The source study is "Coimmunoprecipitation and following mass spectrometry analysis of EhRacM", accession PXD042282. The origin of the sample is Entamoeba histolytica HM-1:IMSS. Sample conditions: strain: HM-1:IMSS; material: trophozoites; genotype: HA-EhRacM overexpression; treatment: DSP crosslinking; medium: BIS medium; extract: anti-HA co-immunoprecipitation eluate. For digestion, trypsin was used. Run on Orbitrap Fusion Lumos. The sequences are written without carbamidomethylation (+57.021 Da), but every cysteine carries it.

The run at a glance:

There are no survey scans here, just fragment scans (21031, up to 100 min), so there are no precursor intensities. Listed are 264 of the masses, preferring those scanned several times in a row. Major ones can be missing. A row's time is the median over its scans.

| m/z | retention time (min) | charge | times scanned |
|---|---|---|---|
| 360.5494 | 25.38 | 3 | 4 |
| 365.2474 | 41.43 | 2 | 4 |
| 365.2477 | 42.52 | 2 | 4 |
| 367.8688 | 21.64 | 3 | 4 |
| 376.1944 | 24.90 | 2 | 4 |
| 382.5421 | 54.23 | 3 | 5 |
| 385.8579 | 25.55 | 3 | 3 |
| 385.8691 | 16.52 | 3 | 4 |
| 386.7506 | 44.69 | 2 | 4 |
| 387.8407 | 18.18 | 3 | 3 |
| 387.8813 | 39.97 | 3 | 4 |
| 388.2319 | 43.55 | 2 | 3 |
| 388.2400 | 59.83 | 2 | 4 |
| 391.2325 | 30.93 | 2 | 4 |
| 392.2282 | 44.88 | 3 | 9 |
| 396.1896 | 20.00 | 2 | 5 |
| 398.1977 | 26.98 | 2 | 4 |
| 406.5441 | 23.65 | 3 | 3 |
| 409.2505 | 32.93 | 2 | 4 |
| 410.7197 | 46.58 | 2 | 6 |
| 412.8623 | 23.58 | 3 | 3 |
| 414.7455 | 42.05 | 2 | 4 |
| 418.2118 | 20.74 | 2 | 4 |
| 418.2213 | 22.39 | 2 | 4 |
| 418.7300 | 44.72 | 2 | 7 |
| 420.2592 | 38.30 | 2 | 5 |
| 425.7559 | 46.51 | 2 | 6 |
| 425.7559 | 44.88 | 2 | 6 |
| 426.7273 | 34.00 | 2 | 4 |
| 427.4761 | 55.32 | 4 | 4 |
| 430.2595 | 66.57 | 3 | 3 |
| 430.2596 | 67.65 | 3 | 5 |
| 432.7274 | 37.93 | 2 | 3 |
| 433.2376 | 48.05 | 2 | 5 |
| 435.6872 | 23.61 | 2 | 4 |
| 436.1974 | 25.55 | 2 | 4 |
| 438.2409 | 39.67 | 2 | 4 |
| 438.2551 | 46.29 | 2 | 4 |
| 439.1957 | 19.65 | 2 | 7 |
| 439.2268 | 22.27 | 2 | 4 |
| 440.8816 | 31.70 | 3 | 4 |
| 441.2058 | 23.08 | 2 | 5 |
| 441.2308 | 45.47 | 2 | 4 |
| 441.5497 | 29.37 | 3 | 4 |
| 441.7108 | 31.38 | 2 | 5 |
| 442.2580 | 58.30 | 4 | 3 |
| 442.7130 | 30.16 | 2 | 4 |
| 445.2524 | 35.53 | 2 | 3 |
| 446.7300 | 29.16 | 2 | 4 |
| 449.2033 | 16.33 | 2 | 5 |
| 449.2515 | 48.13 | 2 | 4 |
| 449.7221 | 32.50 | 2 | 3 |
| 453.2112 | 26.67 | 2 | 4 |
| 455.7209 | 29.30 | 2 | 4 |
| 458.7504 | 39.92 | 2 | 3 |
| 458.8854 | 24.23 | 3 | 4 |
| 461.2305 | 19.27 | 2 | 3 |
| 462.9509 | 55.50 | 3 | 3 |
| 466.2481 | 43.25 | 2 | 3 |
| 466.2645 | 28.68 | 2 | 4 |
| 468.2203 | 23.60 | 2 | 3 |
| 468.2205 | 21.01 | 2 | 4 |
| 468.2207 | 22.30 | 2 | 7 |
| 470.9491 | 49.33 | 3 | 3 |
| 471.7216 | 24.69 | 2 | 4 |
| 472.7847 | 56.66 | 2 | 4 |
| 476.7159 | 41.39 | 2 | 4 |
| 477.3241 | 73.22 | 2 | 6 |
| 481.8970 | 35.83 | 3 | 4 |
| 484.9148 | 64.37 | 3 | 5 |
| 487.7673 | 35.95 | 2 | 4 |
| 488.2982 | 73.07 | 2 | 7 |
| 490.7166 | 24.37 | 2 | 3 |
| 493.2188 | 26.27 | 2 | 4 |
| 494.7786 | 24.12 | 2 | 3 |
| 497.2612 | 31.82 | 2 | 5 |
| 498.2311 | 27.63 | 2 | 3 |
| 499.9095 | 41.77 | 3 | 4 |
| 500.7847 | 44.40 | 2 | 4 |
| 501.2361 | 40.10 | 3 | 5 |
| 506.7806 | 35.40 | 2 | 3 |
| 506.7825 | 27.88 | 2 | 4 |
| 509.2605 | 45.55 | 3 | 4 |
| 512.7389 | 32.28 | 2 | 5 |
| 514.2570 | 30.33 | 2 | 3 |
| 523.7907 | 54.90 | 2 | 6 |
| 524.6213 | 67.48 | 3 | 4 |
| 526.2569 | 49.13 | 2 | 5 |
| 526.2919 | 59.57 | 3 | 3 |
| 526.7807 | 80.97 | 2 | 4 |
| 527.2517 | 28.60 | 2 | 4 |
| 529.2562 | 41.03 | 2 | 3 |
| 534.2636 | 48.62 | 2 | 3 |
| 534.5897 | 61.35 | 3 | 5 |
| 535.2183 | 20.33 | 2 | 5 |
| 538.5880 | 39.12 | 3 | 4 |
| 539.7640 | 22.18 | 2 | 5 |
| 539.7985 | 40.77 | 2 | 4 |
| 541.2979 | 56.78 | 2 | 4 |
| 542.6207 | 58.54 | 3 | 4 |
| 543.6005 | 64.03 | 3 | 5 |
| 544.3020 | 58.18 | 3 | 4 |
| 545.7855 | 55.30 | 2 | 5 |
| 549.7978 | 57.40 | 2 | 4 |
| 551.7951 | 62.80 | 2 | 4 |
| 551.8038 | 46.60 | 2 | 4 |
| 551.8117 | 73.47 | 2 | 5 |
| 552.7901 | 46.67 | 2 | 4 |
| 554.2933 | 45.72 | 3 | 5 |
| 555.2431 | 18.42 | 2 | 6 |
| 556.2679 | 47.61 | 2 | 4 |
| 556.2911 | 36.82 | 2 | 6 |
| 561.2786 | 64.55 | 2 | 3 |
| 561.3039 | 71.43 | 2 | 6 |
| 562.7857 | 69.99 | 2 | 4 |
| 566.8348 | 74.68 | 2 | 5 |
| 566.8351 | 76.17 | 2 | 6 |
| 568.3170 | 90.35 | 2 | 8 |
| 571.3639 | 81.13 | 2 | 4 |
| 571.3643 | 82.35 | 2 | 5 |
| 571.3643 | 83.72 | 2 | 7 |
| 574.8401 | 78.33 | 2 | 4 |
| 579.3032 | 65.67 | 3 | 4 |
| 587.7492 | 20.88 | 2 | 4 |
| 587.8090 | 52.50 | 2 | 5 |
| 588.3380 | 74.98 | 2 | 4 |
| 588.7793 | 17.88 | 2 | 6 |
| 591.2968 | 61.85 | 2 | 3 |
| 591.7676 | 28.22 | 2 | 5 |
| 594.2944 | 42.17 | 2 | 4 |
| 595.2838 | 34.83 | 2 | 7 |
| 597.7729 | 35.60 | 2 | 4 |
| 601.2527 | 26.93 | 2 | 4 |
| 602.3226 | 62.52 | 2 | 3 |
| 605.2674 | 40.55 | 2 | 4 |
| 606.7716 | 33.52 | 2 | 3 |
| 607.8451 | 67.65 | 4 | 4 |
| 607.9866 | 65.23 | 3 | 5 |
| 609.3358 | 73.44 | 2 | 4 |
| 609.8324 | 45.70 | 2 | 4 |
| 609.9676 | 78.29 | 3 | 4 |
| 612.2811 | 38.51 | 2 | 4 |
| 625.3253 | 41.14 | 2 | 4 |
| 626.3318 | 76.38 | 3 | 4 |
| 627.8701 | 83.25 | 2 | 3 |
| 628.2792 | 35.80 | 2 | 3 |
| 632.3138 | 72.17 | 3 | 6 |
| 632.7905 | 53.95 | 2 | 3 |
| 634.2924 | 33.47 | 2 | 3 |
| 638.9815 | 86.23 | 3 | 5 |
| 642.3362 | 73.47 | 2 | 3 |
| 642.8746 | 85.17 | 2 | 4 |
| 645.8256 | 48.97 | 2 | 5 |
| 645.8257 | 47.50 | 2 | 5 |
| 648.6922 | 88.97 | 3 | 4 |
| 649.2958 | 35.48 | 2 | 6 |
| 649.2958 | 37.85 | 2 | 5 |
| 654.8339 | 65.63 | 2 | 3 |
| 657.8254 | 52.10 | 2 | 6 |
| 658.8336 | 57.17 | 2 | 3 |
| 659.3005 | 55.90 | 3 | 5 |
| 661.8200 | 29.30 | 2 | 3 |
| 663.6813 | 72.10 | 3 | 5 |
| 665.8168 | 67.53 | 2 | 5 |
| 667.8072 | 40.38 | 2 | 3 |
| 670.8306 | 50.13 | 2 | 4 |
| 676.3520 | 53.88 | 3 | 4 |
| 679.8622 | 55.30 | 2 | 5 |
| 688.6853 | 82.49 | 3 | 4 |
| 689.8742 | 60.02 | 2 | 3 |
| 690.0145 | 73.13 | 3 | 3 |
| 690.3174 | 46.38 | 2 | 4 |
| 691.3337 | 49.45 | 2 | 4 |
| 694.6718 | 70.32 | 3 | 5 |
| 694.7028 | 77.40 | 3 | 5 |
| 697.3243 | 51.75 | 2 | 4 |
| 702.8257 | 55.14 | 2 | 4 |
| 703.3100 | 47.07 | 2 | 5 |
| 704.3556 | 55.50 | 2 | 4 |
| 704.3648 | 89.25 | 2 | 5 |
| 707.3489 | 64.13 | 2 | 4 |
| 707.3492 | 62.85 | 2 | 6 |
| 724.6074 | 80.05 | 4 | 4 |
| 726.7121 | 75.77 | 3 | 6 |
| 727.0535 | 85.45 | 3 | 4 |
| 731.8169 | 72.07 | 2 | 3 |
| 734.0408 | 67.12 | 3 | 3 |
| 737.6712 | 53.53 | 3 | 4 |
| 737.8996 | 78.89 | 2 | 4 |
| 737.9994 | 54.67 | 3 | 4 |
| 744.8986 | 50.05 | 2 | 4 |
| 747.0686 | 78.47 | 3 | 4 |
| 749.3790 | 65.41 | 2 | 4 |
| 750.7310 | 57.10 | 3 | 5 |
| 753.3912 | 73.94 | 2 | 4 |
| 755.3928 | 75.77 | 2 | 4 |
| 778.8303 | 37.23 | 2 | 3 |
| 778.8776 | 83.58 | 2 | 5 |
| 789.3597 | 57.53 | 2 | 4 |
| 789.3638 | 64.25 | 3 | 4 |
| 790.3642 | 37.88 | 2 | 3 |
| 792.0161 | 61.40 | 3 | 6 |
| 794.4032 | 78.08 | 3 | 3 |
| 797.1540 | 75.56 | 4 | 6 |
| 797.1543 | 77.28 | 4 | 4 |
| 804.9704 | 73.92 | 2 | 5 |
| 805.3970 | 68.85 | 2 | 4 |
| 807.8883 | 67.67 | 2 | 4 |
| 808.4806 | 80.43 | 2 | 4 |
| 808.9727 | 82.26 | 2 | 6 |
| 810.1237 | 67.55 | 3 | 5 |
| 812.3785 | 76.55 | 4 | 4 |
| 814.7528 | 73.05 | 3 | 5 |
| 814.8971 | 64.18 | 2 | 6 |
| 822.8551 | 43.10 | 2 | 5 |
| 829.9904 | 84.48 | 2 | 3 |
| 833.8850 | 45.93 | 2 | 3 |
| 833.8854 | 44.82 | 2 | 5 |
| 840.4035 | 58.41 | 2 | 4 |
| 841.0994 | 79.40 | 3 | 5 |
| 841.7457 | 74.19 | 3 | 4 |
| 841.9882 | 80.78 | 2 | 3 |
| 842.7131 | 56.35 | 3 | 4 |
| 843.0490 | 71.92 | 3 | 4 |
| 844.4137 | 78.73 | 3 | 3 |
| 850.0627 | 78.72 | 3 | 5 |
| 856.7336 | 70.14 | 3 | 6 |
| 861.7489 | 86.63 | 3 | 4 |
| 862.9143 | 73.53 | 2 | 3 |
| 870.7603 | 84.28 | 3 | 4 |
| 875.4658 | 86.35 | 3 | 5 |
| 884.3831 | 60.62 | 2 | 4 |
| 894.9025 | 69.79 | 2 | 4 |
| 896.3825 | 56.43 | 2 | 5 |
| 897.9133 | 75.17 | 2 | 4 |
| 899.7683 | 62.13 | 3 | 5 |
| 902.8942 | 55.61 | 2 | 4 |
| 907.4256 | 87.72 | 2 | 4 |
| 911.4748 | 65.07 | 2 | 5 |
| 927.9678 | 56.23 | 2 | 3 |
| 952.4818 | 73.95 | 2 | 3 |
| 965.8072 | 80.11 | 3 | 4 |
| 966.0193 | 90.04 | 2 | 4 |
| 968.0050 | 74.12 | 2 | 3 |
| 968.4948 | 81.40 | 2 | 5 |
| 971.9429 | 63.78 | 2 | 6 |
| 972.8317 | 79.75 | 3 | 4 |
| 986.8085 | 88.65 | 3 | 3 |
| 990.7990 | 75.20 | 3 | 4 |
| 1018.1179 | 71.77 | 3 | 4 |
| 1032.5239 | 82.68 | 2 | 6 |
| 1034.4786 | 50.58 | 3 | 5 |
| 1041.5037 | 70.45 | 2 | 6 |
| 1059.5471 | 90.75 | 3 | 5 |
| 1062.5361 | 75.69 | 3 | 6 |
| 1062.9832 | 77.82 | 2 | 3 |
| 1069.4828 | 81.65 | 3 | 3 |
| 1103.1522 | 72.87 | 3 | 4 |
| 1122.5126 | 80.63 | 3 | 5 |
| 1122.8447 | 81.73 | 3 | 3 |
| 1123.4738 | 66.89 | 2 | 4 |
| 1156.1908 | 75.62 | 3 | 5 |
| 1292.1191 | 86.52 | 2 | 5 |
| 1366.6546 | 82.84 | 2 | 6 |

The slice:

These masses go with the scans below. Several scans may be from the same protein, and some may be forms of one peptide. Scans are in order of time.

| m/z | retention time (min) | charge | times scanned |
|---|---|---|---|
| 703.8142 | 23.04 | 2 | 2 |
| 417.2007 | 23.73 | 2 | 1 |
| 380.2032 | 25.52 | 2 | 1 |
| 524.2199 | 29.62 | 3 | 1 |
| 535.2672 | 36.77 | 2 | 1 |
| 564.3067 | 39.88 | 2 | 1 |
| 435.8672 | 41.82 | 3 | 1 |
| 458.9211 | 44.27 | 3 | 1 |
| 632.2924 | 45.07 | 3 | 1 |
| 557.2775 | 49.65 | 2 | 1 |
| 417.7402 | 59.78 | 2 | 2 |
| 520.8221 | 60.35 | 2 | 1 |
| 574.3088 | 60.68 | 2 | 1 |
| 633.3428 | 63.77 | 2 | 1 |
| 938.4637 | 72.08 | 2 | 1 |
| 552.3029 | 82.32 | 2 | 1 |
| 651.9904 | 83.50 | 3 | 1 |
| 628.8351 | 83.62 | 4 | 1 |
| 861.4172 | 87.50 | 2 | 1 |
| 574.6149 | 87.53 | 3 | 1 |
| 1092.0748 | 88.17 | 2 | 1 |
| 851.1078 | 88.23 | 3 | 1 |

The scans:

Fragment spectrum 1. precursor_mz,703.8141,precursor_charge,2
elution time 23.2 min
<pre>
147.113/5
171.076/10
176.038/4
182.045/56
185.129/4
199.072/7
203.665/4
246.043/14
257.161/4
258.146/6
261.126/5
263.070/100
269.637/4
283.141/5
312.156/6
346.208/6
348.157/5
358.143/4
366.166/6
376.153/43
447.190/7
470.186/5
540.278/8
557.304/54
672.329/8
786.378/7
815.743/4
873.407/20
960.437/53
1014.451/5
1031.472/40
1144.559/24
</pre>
Ion assignments: 147.113 = y1, 185.129 = internal LA, 199.072 = b2-CH4SO, 257.161 = y2-H2O, 258.146 = y2-NH3, 261.126 = internal M(ox)L, 263.070 = b2, 283.141 = internal PNA, 312.156 = b3-CH4SO, 346.208 = y3, 348.157 = a3, 358.143 = b3-H2O, 376.153 = b3, 447.190 = b4, 540.278 = y5-NH3, 557.304 = y5, 672.329 = y6, 786.378 = y7, 873.407 = y8, 960.437 = y9, 1014.451 = y10-NH3, 1031.472 = y10, 1144.559 = y11
Sequence: DM(ox)LASSNDPNAQK
Reliability: near certain

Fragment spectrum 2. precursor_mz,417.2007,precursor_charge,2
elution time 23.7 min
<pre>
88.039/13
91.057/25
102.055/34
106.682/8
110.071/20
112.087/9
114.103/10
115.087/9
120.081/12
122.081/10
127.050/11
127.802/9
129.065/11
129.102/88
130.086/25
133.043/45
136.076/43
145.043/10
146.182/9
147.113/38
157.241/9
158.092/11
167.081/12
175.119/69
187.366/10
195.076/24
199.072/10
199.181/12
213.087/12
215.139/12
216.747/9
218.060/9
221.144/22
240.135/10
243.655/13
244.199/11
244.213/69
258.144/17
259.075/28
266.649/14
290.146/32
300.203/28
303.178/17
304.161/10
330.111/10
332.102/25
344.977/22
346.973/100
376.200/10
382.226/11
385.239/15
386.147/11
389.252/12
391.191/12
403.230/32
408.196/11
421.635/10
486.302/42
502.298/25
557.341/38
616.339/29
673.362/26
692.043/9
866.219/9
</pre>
Ion assignments: 88.039 = immonium D, 112.087 = immonium R-NH3, 133.043 = a1, 158.092 = y1-NH3, 175.119 = y1, 218.060 = b2, 290.146 = y2, 332.102 = b3, 403.230 = y3, 408.196 = precursor-H2O++, 502.298 = y4, 616.339 = y5, 673.362 = y6
Sequence: CGNVIDR
Reliability: near certain

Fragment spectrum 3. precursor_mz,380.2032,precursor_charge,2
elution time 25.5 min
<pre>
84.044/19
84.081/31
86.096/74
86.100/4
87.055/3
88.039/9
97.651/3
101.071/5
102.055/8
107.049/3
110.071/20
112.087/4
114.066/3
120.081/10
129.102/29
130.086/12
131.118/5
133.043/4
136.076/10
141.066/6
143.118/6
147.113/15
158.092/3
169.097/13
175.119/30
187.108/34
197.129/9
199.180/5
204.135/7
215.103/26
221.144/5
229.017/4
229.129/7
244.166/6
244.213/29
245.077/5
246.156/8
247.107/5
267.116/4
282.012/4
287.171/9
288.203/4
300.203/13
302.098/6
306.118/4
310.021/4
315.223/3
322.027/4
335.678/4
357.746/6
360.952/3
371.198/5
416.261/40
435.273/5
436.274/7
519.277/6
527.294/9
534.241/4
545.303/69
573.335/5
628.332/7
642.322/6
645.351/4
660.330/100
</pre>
Ion assignments: 84.044 = immonium E-H2O, 86.096 = immonium L/I, 88.039 = immonium D, 102.055 = immonium E, 112.087 = immonium R-NH3, 158.092 = y1-NH3, 175.119 = y1, 187.108 = a2, 215.103 = b2, 229.129 = y2-NH3, 245.077 = internal DE, 246.156 = y2, 302.098 = internal DEG, 371.198 = precursor-H2O++, 416.261 = y4, 527.294 = y5-H2O, 545.303 = y5, 642.322 = y6-H2O, 660.330 = y6
Sequence: VDEGLAR
Reliability: near certain

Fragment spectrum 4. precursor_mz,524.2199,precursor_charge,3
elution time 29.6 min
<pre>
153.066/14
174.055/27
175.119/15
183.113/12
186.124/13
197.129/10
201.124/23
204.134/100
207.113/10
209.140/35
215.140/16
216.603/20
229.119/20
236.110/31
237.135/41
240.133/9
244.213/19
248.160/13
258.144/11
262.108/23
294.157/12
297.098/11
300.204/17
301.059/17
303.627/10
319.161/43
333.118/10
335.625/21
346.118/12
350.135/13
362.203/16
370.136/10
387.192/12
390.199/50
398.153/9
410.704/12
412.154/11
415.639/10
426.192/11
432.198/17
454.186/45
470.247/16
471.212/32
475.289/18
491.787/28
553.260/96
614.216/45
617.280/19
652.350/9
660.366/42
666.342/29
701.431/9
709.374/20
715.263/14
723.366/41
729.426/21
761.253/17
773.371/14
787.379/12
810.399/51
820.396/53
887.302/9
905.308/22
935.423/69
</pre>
Ion assignments: 186.124 = y2-H2O, 204.134 = y2, 209.140 = a2, 237.135 = b2, 240.133 = internal SGI-H2O, 258.144 = internal SGI, 294.157 = b3, 319.161 = y3, 350.135 = internal YAD, 390.199 = y4, 415.639 = b7-H2O++, 426.192 = a4, 454.186 = b4, 553.260 = y5, 614.216 = b5, 666.342 = y6, 723.366 = y7, 761.253 = b6, 810.399 = y8, 887.302 = b8-H2O, 905.308 = b8
Sequence: HVGCCM(ox)SGIYADGK
Reliability: near certain
Likely interfering peptide: IDCGQLNTK, charge 2, m/z 524.76; its peaks: 229.119 = b2, 248.160 = y2, 362.203 = y3, 475.289 = y4, 660.366 = y6, 820.396 = y7, 935.423 = y8

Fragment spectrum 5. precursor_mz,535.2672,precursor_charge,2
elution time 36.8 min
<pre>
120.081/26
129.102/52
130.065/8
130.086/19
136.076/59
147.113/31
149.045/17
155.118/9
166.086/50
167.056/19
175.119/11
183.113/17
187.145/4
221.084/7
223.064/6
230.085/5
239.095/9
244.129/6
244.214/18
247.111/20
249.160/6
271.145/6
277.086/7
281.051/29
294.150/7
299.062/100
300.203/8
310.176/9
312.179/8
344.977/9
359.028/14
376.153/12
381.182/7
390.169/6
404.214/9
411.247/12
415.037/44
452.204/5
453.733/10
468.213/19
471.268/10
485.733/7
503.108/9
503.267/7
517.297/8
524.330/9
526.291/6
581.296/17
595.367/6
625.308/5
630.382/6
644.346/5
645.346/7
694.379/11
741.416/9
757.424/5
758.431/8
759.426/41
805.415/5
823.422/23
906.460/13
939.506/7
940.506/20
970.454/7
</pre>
Ion assignments: 129.102 = y1-H2O, 130.086 = y1-NH3, 147.113 = y1, 183.113 = b2-CH4SO, 247.111 = b2, 294.150 = y2, 376.153 = b3, 381.182 = y3, 404.214 = y4-CH4SO, 453.733 = y8-CH4SO++, 468.213 = y4, 485.733 = y8++, 503.267 = precursor-CH4SO++, 517.297 = y5-CH4SO, 581.296 = y5, 630.382 = y6-CH4SO, 694.379 = y6, 759.426 = y7-CH4SO, 805.415 = y7-H2O, 823.422 = y7, 906.460 = y8-CH4SO, 970.454 = y8
Sequence: VM(ox)ELLSSM(ox)K
Reliability: near certain

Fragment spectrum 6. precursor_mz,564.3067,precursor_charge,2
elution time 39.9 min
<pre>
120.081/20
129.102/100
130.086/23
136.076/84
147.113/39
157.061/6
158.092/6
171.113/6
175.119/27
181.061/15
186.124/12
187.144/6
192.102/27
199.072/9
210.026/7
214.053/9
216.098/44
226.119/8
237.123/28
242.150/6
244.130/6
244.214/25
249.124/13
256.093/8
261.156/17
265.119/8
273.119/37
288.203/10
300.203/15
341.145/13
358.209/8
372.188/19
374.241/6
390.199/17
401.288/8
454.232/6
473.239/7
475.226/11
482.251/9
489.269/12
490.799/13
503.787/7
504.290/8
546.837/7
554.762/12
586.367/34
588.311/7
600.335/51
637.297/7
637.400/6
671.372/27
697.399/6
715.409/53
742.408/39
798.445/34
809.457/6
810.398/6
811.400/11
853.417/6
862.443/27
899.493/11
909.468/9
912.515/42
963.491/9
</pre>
Ion assignments: 129.102 = y1-H2O, 130.086 = y1-NH3, 147.113 = y1, 199.072 = b2-NH3, 216.098 = b2, 242.150 = internal GLA, 256.093 = b3-NH3, 273.119 = b3, 341.145 = internal PEN, 374.241 = y3, 454.232 = internal PENI, 600.335 = y5, 671.372 = y6, 742.408 = y7, 912.515 = y9, 963.491 = b10-H2O
Sequence: SQGLAAPENIK
Reliability: near certain
Likely interfering peptide: YTM(ox)EGQLIR, charge 2, m/z 563.78; its peaks: 175.119 = y1, 265.119 = b2, 288.203 = y2, 401.288 = y3, 586.367 = y5, 715.409 = y6, 862.443 = y7

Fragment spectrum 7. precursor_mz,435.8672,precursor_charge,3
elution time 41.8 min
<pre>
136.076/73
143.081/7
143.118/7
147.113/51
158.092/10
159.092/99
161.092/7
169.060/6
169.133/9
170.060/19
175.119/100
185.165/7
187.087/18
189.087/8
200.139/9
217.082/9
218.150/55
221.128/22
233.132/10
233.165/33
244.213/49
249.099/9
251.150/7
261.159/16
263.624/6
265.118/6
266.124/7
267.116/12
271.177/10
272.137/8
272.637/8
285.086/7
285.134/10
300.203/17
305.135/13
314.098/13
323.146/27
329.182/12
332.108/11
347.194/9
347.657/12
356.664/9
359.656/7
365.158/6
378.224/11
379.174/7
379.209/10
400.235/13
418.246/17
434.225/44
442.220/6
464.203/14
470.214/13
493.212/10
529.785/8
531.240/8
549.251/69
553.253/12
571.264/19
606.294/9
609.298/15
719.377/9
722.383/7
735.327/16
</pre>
Ion assignments: 147.113 = y1, 158.092 = a2, 159.092 = immonium W, 169.060 = b2-NH3, 189.087 = internal SE-CO, 200.139 = y2-H2O, 217.082 = internal SE, 218.150 = y2, 266.124 = y5-H2O++, 285.134 = internal HF, 305.135 = b3-H2O, 314.098 = internal DSE-H2O, 323.146 = b3, 329.182 = y3-H2O, 332.108 = internal DSE, 347.194 = y3, 359.656 = y6-NH3++, 379.174 = b6++, 434.225 = y4, 442.220 = a4, 470.214 = b4, 531.240 = y5-H2O, 549.251 = y5, 553.253 = b5-H2O, 571.264 = b5, 735.327 = y6
Sequence: GQHFTWDSEAK
Reliability: near certain

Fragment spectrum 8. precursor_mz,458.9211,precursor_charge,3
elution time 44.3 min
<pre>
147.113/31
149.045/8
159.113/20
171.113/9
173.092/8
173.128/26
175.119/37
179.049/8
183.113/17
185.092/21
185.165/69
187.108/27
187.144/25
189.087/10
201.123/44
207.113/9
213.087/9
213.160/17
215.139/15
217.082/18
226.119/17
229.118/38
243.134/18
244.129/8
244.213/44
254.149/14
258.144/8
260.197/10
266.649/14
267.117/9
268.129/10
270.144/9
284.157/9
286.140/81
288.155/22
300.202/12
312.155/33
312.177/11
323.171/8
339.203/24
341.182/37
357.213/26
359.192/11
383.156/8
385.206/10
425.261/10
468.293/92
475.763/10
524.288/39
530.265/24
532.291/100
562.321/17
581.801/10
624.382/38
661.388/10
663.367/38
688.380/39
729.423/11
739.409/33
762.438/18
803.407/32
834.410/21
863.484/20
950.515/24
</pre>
Ion assignments: 175.119 = y1, 185.165 = a2, 213.160 = b2, 268.129 = internal PST-H2O, 270.144 = internal STV-H2O, 286.140 = internal PST, 288.155 = internal STV, 312.155 = internal VDP, 312.177 = y2, 385.206 = internal PSTV, 425.261 = y3, 475.763 = y8++, 524.288 = y9++, 532.291 = b10++, 562.321 = y4, 581.801 = y10++, 663.367 = y5, 762.438 = y6, 863.484 = y7, 950.515 = y8
Sequence: LVDPSTVTHLHR
Reliability: near certain

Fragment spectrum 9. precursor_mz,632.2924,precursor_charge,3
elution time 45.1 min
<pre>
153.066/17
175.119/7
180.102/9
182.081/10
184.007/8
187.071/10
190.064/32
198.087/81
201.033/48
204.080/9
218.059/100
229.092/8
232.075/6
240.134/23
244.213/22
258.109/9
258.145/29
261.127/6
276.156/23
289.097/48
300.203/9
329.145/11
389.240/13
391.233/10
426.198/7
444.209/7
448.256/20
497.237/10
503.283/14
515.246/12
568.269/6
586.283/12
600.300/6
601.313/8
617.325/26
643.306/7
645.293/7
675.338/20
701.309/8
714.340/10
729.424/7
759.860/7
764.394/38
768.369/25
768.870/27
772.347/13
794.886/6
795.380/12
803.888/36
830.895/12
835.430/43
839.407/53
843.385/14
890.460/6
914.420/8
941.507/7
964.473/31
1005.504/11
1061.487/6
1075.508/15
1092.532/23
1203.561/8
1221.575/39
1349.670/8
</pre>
Ion assignments: 187.071 = internal GE, 190.064 = a2, 204.080 = internal CA-CO, 218.059 = b2, 229.092 = internal NN, 232.075 = internal CA, 258.109 = internal EQ, 258.145 = y2-H2O, 276.156 = y2, 289.097 = b3, 329.145 = internal QEA, 389.240 = y3, 444.209 = internal GEKE, 503.283 = y4, 515.246 = internal EKEQ, 600.300 = y5-NH3, 617.325 = y5, 675.338 = y11++, 759.860 = y13-NH3++, 764.394 = y6, 768.369 = y13++, 768.870 = y13++ isotope, 794.886 = y14-H2O++, 795.380 = y14-NH3++, 803.888 = y14++, 830.895 = y15-NH3++, 835.430 = y7, 839.407 = y15++, 964.473 = y8, 1075.508 = y9-NH3, 1092.532 = y9, 1203.561 = y10-H2O, 1221.575 = y10, 1349.670 = y11
Sequence: GCAAGEKEQEAFNNLEK
Reliability: near certain

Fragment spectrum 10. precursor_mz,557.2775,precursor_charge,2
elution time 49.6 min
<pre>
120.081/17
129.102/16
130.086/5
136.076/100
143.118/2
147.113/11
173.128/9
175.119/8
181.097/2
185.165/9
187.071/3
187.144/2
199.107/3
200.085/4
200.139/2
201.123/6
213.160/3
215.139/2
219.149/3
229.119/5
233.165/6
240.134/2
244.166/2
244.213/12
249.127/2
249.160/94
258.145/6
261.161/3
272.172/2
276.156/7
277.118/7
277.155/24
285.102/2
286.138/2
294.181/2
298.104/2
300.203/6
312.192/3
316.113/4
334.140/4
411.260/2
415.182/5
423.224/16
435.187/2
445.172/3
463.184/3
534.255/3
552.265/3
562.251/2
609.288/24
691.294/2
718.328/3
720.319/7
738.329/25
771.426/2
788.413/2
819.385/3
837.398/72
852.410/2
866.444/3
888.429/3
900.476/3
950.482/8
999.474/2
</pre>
Ion assignments: 120.081 = immonium F, 129.102 = y1-H2O, 130.086 = y1-NH3, 136.076 = immonium Y, 147.113 = y1, 185.165 = internal IV-CO, 187.071 = internal EG, 201.123 = internal VE-CO, 213.160 = internal IV, 229.119 = internal VE, 249.160 = a2, 258.145 = y2-H2O, 276.156 = y2, 277.118 = internal EF, 277.155 = b2, 286.138 = internal VEG, 298.104 = internal EGE-H2O, 316.113 = internal EGE, 334.140 = internal GEF, 415.182 = internal VEGE, 423.224 = y3, 463.184 = internal EGEF, 534.255 = y4-H2O, 552.265 = y4, 609.288 = y5, 720.319 = y6-H2O, 738.329 = y6, 819.385 = y7-H2O, 837.398 = y7, 950.482 = y8
Sequence: YIVEGEFEK
Reliability: near certain

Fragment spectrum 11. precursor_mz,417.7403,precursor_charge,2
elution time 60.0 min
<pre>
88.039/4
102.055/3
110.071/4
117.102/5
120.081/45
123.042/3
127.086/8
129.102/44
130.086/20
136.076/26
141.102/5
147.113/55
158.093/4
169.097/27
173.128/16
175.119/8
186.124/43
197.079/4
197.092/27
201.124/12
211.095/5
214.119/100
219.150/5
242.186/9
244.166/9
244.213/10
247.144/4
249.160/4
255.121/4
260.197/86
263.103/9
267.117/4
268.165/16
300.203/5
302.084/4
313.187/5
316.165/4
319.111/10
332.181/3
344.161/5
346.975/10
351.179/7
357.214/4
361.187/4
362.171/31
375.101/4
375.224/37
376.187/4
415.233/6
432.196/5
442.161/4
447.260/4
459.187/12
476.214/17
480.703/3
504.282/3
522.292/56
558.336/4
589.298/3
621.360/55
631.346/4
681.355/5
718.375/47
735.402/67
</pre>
Ion assignments: 88.039 = immonium D, 120.081 = immonium F, 129.102 = y1-H2O, 130.086 = y1-NH3, 147.113 = y1, 186.124 = a2, 197.092 = b2-NH3, 214.119 = b2, 219.150 = internal VF-CO, 242.186 = y2-H2O, 247.144 = internal VF, 260.197 = y2, 263.103 = internal FD, 313.187 = b3, 357.214 = y3-H2O, 361.187 = internal NVF, 362.171 = internal VFD, 375.224 = y3, 376.187 = internal FDL, 476.214 = internal NVFD, 504.282 = y4-H2O, 522.292 = y4, 621.360 = y5, 718.375 = y6-NH3, 735.402 = y6
Sequence: VNVFDLK
Reliability: toss-up
Other possibilities: VNVFDIK (toss-up)

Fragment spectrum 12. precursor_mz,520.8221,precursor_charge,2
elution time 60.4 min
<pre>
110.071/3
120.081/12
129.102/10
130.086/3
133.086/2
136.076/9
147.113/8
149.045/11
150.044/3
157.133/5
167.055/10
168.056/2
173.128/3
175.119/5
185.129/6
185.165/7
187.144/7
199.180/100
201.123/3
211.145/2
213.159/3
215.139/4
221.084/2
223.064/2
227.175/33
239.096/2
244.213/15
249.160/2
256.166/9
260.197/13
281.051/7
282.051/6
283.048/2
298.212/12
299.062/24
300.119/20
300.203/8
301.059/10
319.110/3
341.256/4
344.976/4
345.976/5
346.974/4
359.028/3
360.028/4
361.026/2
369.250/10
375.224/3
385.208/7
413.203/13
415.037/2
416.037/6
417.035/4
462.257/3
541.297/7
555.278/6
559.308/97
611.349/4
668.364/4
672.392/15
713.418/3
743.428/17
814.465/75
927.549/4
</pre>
Ion assignments: 129.102 = y1-H2O, 130.086 = y1-NH3, 147.113 = y1, 157.133 = internal IA-CO, 185.129 = internal IA, 199.180 = a2, 211.145 = internal IP, 227.175 = b2, 256.166 = internal IAA, 260.197 = y2, 298.212 = b3, 300.119 = internal PSD, 341.256 = a4, 369.250 = b4, 375.224 = y3, 413.203 = internal IPSD, 462.257 = y4, 541.297 = y5-H2O, 559.308 = y5, 672.392 = y6, 743.428 = y7, 814.465 = y8, 927.549 = y9
Sequence: LIAAIPSDLK
Reliability: near certain

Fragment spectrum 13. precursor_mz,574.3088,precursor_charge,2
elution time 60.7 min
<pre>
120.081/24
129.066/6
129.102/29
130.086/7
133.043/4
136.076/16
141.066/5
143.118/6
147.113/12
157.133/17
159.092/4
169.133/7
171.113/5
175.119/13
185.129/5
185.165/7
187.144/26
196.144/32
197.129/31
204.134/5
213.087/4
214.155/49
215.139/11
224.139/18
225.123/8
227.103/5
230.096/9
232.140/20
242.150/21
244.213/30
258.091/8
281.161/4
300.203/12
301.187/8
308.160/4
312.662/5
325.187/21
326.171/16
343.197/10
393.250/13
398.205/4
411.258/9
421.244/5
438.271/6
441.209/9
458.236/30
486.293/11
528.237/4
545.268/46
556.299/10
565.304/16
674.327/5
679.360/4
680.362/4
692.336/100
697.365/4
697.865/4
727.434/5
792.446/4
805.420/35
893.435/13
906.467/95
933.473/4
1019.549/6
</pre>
Ion assignments: 120.081 = immonium F, 175.119 = y1, 187.144 = internal LT-CO, 197.129 = internal LT-H2O, 214.155 = a2, 215.139 = internal LT, 224.139 = b2-H2O, 225.123 = b2-NH3, 227.103 = internal PE, 232.140 = y2, 242.150 = b2, 325.187 = b3-H2O, 326.171 = b3-NH3, 343.197 = b3, 438.271 = b4-H2O, 441.209 = y4-NH3, 458.236 = y4, 528.237 = y5-NH3, 545.268 = y5, 565.304 = precursor-H2O++, 674.327 = y6-H2O, 692.336 = y6, 805.420 = y7, 906.467 = y8, 1019.549 = y9
Sequence: QLTIFSPEGR
Reliability: near certain

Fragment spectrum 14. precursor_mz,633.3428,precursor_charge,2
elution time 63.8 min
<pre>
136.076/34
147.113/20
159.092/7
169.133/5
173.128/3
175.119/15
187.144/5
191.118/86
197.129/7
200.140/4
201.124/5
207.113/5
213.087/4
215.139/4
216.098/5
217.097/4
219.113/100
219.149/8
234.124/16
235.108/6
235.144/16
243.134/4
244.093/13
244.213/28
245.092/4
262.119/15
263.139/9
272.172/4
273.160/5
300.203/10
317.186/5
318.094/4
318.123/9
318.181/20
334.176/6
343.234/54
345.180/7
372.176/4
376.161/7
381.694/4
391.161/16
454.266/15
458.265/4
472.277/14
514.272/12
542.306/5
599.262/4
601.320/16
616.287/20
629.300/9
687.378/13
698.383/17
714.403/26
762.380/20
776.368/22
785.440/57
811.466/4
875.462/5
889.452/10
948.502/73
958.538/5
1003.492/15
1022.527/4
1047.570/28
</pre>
Ion assignments: 136.076 = immonium Y, 147.113 = y1, 169.133 = internal PV-CO, 191.118 = a2, 197.129 = internal PV, 207.113 = internal YA-CO, 215.139 = internal LE-CO, 219.113 = b2, 235.108 = internal YA, 235.144 = internal VY-CO, 243.134 = internal LE, 263.139 = internal VY, 318.181 = b3, 334.176 = internal VYA, 343.234 = y3, 372.176 = internal LEE, 454.266 = y4-H2O, 472.277 = y4, 601.320 = y5, 714.403 = y6, 785.440 = y7, 948.502 = y8, 1047.570 = y9
Sequence: AFVYALEEPVK
Reliability: near certain

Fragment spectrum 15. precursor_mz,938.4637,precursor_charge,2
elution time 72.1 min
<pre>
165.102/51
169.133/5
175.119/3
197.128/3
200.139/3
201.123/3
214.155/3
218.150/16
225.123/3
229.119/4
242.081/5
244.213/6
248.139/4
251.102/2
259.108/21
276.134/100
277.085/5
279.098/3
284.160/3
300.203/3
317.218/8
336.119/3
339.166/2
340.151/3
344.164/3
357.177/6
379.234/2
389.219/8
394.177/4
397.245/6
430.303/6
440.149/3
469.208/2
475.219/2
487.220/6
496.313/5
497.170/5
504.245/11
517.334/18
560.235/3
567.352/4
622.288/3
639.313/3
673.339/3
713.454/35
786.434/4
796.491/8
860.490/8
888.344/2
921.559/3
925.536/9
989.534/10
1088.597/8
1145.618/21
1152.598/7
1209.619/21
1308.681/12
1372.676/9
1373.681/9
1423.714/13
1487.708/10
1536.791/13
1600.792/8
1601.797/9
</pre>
Ion assignments: 169.133 = internal PV-CO, 197.128 = internal PV, 200.139 = y2-H2O, 201.123 = y2-NH3, 218.150 = y2, 229.119 = internal LD, 248.139 = a2, 251.102 = internal DY-CO, 259.108 = b2-NH3, 276.134 = b2, 277.085 = internal EM(ox), 279.098 = internal DY, 284.160 = internal PVS, 317.218 = y3, 336.119 = internal DYG, 344.164 = internal M(ox)PV, 357.177 = internal QLD, 389.219 = b3, 397.245 = internal PVSL, 430.303 = y4, 440.149 = internal YEM(ox), 487.220 = b4-NH3, 496.313 = internal PVSLV, 497.170 = internal GYEM(ox), 504.245 = b4, 517.334 = y5, 567.352 = internal PVSLVA, 713.454 = y7, 796.491 = y8-CH4SO, 860.490 = y8, 925.536 = y9-CH4SO, 989.534 = y9, 1088.597 = y10-CH4SO, 1145.618 = y11-CH4SO, 1152.598 = y10, 1209.619 = y11, 1308.681 = y12-CH4SO, 1372.676 = y12, 1373.681 = y12 isotope, 1423.714 = y13-CH4SO, 1487.708 = y13, 1536.791 = y14-CH4SO, 1600.792 = y14, 1601.797 = y14 isotope
Sequence: FQLDYGYEM(ox)PVSLVAK
Reliability: near certain

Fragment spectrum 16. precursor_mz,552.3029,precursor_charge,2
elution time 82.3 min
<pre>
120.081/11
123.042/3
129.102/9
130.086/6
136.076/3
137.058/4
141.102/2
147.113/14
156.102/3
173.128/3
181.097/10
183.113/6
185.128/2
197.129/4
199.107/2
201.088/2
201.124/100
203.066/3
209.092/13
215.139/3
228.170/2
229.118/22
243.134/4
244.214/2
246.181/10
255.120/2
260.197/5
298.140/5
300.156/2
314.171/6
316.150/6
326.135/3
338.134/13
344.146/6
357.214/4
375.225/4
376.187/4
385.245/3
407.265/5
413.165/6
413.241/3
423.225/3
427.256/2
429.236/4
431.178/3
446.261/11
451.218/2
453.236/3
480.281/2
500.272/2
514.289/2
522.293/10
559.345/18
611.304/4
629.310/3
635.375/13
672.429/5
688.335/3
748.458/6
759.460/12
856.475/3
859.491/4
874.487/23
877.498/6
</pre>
Ion assignments: 120.081 = immonium F, 129.102 = y1-H2O, 130.086 = y1-NH3, 147.113 = y1, 199.107 = a2, 209.092 = b2-H2O, 260.197 = y2, 338.134 = b3-H2O, 376.187 = internal LDF, 407.265 = y3, 451.218 = b4-H2O, 522.293 = y4, 635.375 = y5, 748.458 = y6, 859.491 = y7-H2O, 877.498 = y7
Sequence: EPELLDFLK
Reliability: near certain

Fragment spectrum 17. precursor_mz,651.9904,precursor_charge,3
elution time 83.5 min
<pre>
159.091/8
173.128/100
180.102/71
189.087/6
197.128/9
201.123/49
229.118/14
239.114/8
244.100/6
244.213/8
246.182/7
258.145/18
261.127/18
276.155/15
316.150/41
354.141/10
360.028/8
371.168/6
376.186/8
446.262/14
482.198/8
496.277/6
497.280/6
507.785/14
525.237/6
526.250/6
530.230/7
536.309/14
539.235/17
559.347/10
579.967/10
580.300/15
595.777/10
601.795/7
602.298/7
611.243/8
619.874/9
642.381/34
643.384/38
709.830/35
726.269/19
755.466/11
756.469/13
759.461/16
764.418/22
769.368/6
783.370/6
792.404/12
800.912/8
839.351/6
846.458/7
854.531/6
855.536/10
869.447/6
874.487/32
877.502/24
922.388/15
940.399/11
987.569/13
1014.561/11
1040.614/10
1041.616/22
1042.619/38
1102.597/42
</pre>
Ion assignments: 189.087 = a2, 258.145 = y2-H2O, 276.155 = y2, 354.141 = b3, 376.186 = internal LDF, 482.198 = b4, 507.785 = y8++, 530.230 = b9-H2O++, 536.309 = y4, 539.235 = b9++, 579.967 = y14+++, 580.300 = y14+++ isotope, 595.777 = b10++, 611.243 = b5, 709.830 = b12++, 726.269 = b6, 764.418 = y6, 783.370 = b13++, 792.404 = y13-NH3++, 800.912 = y13++, 839.351 = b7, 869.447 = y14++, 877.502 = y7, 922.388 = b8-H2O, 940.399 = b8, 1014.561 = y8
Sequence: DTHQEDITHLLDFLEK
Reliability: near certain
Likely interfering peptide: LM(ox)WVIPLGLDK, charge 2, m/z 650.87; its peaks: 261.127 = b2, 642.381 = y6, 755.466 = y7, 854.531 = y8, 1040.614 = y9

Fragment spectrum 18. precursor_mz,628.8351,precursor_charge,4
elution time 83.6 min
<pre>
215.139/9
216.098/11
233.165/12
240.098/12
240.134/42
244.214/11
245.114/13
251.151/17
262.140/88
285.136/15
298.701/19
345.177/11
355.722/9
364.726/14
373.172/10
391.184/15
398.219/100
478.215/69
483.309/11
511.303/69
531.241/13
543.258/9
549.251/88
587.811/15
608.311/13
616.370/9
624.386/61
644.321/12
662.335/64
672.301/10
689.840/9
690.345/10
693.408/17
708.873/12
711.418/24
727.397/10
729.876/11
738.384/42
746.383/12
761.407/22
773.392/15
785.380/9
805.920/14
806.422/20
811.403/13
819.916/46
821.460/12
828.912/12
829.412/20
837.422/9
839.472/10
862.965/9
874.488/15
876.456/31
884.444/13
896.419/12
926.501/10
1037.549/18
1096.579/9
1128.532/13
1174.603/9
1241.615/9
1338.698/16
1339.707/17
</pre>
Ion assignments: 216.098 = internal SQ, 233.165 = a2, 245.114 = y2-NH3, 251.151 = internal HL, 262.140 = y2, 285.136 = internal FH, 345.177 = internal SEK, 373.172 = y3-H2O, 391.184 = y3, 398.219 = b3, 478.215 = y4, 483.309 = a4, 511.303 = b4, 531.241 = y5-H2O, 543.258 = internal IEHY, 549.251 = y5, 587.811 = y10++, 624.386 = b5, 644.321 = y6-H2O, 662.335 = y6, 693.408 = b6-H2O, 708.873 = y12++, 711.418 = b6, 729.876 = b12-NH3++, 738.384 = b12++, 761.407 = y7, 773.392 = y13++, 811.403 = b13-NH3++, 819.916 = b13++, 821.460 = b7-H2O, 828.912 = y14-NH3++, 829.412 = y14-NH3++ isotope, 837.422 = y14++, 839.472 = b7, 874.488 = y8, 876.456 = b14++, 1037.549 = y9, 1096.579 = b9, 1174.603 = y10, 1338.698 = b11, 1339.707 = b11 isotope
Sequence: LFHLLSQQEIEHYLVLASEKD
Reliability: near certain

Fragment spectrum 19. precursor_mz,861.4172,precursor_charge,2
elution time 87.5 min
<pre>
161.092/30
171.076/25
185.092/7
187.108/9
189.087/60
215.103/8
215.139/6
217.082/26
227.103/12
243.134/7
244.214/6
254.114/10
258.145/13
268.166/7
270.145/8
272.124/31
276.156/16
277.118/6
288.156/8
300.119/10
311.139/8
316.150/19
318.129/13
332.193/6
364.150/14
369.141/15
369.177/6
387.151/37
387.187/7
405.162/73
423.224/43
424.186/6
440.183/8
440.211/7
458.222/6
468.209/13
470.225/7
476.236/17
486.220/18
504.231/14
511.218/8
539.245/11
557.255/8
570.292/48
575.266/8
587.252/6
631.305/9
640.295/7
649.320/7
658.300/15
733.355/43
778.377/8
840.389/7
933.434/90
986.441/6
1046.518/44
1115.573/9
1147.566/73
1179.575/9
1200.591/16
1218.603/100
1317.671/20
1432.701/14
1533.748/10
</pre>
Ion assignments: 161.092 = a2, 171.076 = b2-H2O, 187.108 = internal DV-CO, 189.087 = b2, 215.103 = internal DV, 215.139 = internal TI, 217.082 = internal TD, 258.145 = y2-H2O, 272.124 = b3-H2O, 276.156 = y2, 277.118 = internal FE, 300.119 = internal TTD-H2O, 311.139 = internal YF, 316.150 = internal TDV, 318.129 = internal TTD, 364.150 = internal AEY, 387.151 = b4-H2O, 387.187 = internal TDVA, 405.162 = b4, 423.224 = y3, 424.186 = internal FFE, 440.183 = internal EYF, 476.236 = a5, 486.220 = b5-H2O, 504.231 = b5, 511.218 = internal AEYF, 557.255 = b6-H2O, 570.292 = y4, 575.266 = b6, 587.252 = internal EYFF, 658.300 = b7-H2O, 733.355 = y5, 933.434 = y7, 1046.518 = y8, 1147.566 = y9, 1200.591 = y10-H2O, 1218.603 = y10, 1317.671 = y11, 1432.701 = y12, 1533.748 = y13
Sequence: STTDVATIAEYFFEK
Reliability: near certain

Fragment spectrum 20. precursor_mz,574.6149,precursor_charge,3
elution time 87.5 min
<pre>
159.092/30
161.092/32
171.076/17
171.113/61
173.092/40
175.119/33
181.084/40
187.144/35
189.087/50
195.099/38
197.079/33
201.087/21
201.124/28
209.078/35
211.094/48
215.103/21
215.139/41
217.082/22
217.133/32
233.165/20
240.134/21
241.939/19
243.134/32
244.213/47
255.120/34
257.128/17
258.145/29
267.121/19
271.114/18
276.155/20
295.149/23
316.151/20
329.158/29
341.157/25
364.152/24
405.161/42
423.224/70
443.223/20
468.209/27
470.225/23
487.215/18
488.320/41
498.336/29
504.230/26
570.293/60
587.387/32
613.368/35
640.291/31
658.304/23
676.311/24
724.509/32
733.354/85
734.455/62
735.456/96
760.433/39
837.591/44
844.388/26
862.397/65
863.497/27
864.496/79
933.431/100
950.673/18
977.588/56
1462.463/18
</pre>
Same neutral mass as scan 19, in a different charge state and at about the same time. Shared peaks include that scan's b2, b4, b5, y2, y3, y4, y5 and y7.
Ion assignments: 161.092 = a2, 171.076 = b2-H2O, 189.087 = b2, 258.145 = y2-H2O, 276.155 = y2, 316.151 = internal TDV, 364.152 = internal AEY, 405.161 = b4, 423.224 = y3, 504.230 = b5, 570.293 = y4, 658.304 = b7-H2O, 676.311 = b7, 733.354 = y5, 844.388 = y6-H2O, 862.397 = y6, 933.431 = y7
Sequence: STTDVATIAEYFFEK
Reliability: near certain
Likely interfering peptide: GILEFVSLIR, charge 2, m/z 573.85; its peaks: 171.113 = b2, 175.119 = y1, 488.320 = y4, 587.387 = y5, 734.455 = y6, 863.497 = y7

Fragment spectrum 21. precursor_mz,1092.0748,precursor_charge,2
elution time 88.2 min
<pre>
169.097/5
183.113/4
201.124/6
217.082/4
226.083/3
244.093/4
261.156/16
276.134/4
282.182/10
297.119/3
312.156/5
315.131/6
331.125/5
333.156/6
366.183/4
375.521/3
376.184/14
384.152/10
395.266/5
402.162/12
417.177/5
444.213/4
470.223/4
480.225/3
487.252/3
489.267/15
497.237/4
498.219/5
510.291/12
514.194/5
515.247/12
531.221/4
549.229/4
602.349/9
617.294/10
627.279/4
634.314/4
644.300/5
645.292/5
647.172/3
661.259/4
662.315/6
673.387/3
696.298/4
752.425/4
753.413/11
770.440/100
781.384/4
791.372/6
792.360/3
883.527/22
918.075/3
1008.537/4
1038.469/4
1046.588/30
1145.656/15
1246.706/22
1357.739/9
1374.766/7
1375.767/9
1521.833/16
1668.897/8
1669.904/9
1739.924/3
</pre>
Ion assignments: 169.097 = internal PA, 183.113 = b2-H2O, 201.124 = b2, 217.082 = internal SE, 226.083 = internal EN-H2O, 244.093 = internal EN, 261.156 = y2, 276.134 = internal FQ, 282.182 = internal LPA, 297.119 = internal ENA-H2O, 312.156 = b3-H2O, 315.131 = internal ENA, 331.125 = internal SEN, 333.156 = internal NAF, 366.183 = internal AFF, 376.184 = y3, 395.266 = internal LPAL, 402.162 = internal SENA, 444.213 = b4, 480.225 = internal NAFF, 487.252 = a5, 489.267 = y4, 497.237 = b5-H2O, 498.219 = b5-NH3, 510.291 = internal PALLD, 515.247 = b5, 602.349 = y5, 644.300 = b6-H2O, 645.292 = b6-NH3, 662.315 = b6, 673.387 = y6, 752.425 = y7-H2O, 753.413 = y7-NH3, 770.440 = y7, 791.372 = b7-H2O, 792.360 = b7-NH3, 883.527 = y8, 1046.588 = y9, 1145.656 = y10, 1246.706 = y11, 1357.739 = y12-NH3, 1374.766 = y12, 1375.767 = y12 isotope, 1521.833 = y13, 1668.897 = y14, 1669.904 = y14 isotope, 1739.924 = y15
Sequence: LSENAFFQTVYLPALLDNK
Reliability: near certain

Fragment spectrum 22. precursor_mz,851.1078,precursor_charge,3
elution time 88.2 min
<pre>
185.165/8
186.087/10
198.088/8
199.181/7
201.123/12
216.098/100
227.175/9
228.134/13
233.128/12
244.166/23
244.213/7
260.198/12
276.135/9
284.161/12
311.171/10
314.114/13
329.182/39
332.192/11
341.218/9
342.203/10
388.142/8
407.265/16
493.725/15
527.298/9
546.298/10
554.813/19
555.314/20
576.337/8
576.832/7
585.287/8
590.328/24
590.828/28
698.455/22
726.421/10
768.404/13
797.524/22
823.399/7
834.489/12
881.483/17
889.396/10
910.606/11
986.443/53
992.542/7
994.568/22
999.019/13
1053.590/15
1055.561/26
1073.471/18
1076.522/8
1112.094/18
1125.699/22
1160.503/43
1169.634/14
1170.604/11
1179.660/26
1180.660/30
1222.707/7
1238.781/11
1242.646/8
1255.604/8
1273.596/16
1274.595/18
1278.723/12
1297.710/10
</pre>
Ion assignments: 244.166 = y2, 276.135 = b2, 341.218 = internal IIN, 493.725 = y9++, 546.298 = b9-NH3++, 554.813 = b9++, 555.314 = b9++ isotope, 590.328 = b10++, 590.828 = b10++ isotope, 768.404 = b6, 881.483 = b7, 889.396 = y8, 986.443 = y9, 994.568 = b8, 1073.471 = y10, 1160.503 = y11, 1179.660 = b10, 1180.660 = b10 isotope, 1255.604 = y12-H2O, 1273.596 = y12, 1274.595 = y12 isotope, 1278.723 = b11
Sequence: FQLLHEIINAVLSSPNDDETAPK
Reliability: near certain

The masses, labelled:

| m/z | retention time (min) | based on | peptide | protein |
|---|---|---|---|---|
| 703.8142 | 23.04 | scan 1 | DM(ox)LASSNDPNAQK | Uncharacterized protein (C4LXX4) |
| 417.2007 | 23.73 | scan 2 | CGNVIDR | Uncharacterized protein (C4LXX4) |
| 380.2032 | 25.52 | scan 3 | VDEGLAR | Uncharacterized protein (C4LXX4) |
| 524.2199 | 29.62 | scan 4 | HVGCCM(ox)SGIYADGK | Proteasome subunit alpha type (C4LSB1) |
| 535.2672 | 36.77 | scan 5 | VM(ox)ELLSSM(ox)K | Uncharacterized protein (C4LXX4) |
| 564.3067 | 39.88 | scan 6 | SQGLAAPENIK | Uncharacterized protein (C4LXX4) |
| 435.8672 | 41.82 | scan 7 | GQHFTWDSEAK | Uncharacterized protein (C4LXX4) |
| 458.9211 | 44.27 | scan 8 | LVDPSTVTHLHR | Proteasome subunit alpha type (C4LSB1) |
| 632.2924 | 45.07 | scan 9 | GCAAGEKEQEAFNNLEK | Proteasome subunit alpha type (C4LSB1) |
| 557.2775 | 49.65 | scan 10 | YIVEGEFEK | Uncharacterized protein (C4LXX4) |
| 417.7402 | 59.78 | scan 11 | VNVFDLK (I or L uncertain) | Uncharacterized protein (C4LXX4) |
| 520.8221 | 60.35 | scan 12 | LIAAIPSDLK | Uncharacterized protein (C4LXX4) |
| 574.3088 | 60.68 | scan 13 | QLTIFSPEGR | Proteasome subunit alpha type (C4LSB1) |
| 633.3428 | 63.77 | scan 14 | AFVYALEEPVK | Uncharacterized protein (C4LXX4) |
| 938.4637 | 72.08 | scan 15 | FQLDYGYEM(ox)PVSLVAK | Proteasome subunit alpha type (C4LSB1) |
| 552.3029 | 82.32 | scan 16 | EPELLDFLK | Uncharacterized protein (C4LXX4) |
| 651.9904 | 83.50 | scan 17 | DTHQEDITHLLDFLEK | Uncharacterized protein (C4LXX4) |
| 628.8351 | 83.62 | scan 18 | LFHLLSQQEIEHYLVLASEKD | Proteasome subunit alpha type (C4LSB1) |
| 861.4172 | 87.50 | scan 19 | STTDVATIAEYFFEK | Uncharacterized protein (C4LXX4) |
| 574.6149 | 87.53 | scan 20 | STTDVATIAEYFFEK | Uncharacterized protein (C4LXX4) |
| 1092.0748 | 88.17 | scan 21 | LSENAFFQTVYLPALLDNK | Uncharacterized protein (C4LXX4) |
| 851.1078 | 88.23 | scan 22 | FQLLHEIINAVLSSPNDDETAPK | Uncharacterized protein (C4LXX4) |

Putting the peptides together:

- Scans 1, 2, 3, 5, 6, 7, 10, 11, 12, 14, 16, 17, 19, 20, 21 and 22: 15 peptides of Uncharacterized protein (EHI_035430, C4LXX4). These scans cover residues 1419-1429, 1453-1463, 1482-1520, 1534-1549, 1602-1608, 1624-1632, 1634-1662, 1665-1687, 1702-1710, 1739-1748 and 1779-1791 of its 1801 residues.
- Scans 4, 8, 9, 13, 15 and 18: 6 peptides of Proteasome subunit alpha type (EHI_153190, C4LSB1). These scans cover residues 9-18, 57-68, 72-85, 98-113, 162-178 and 222-242 of its 242 residues.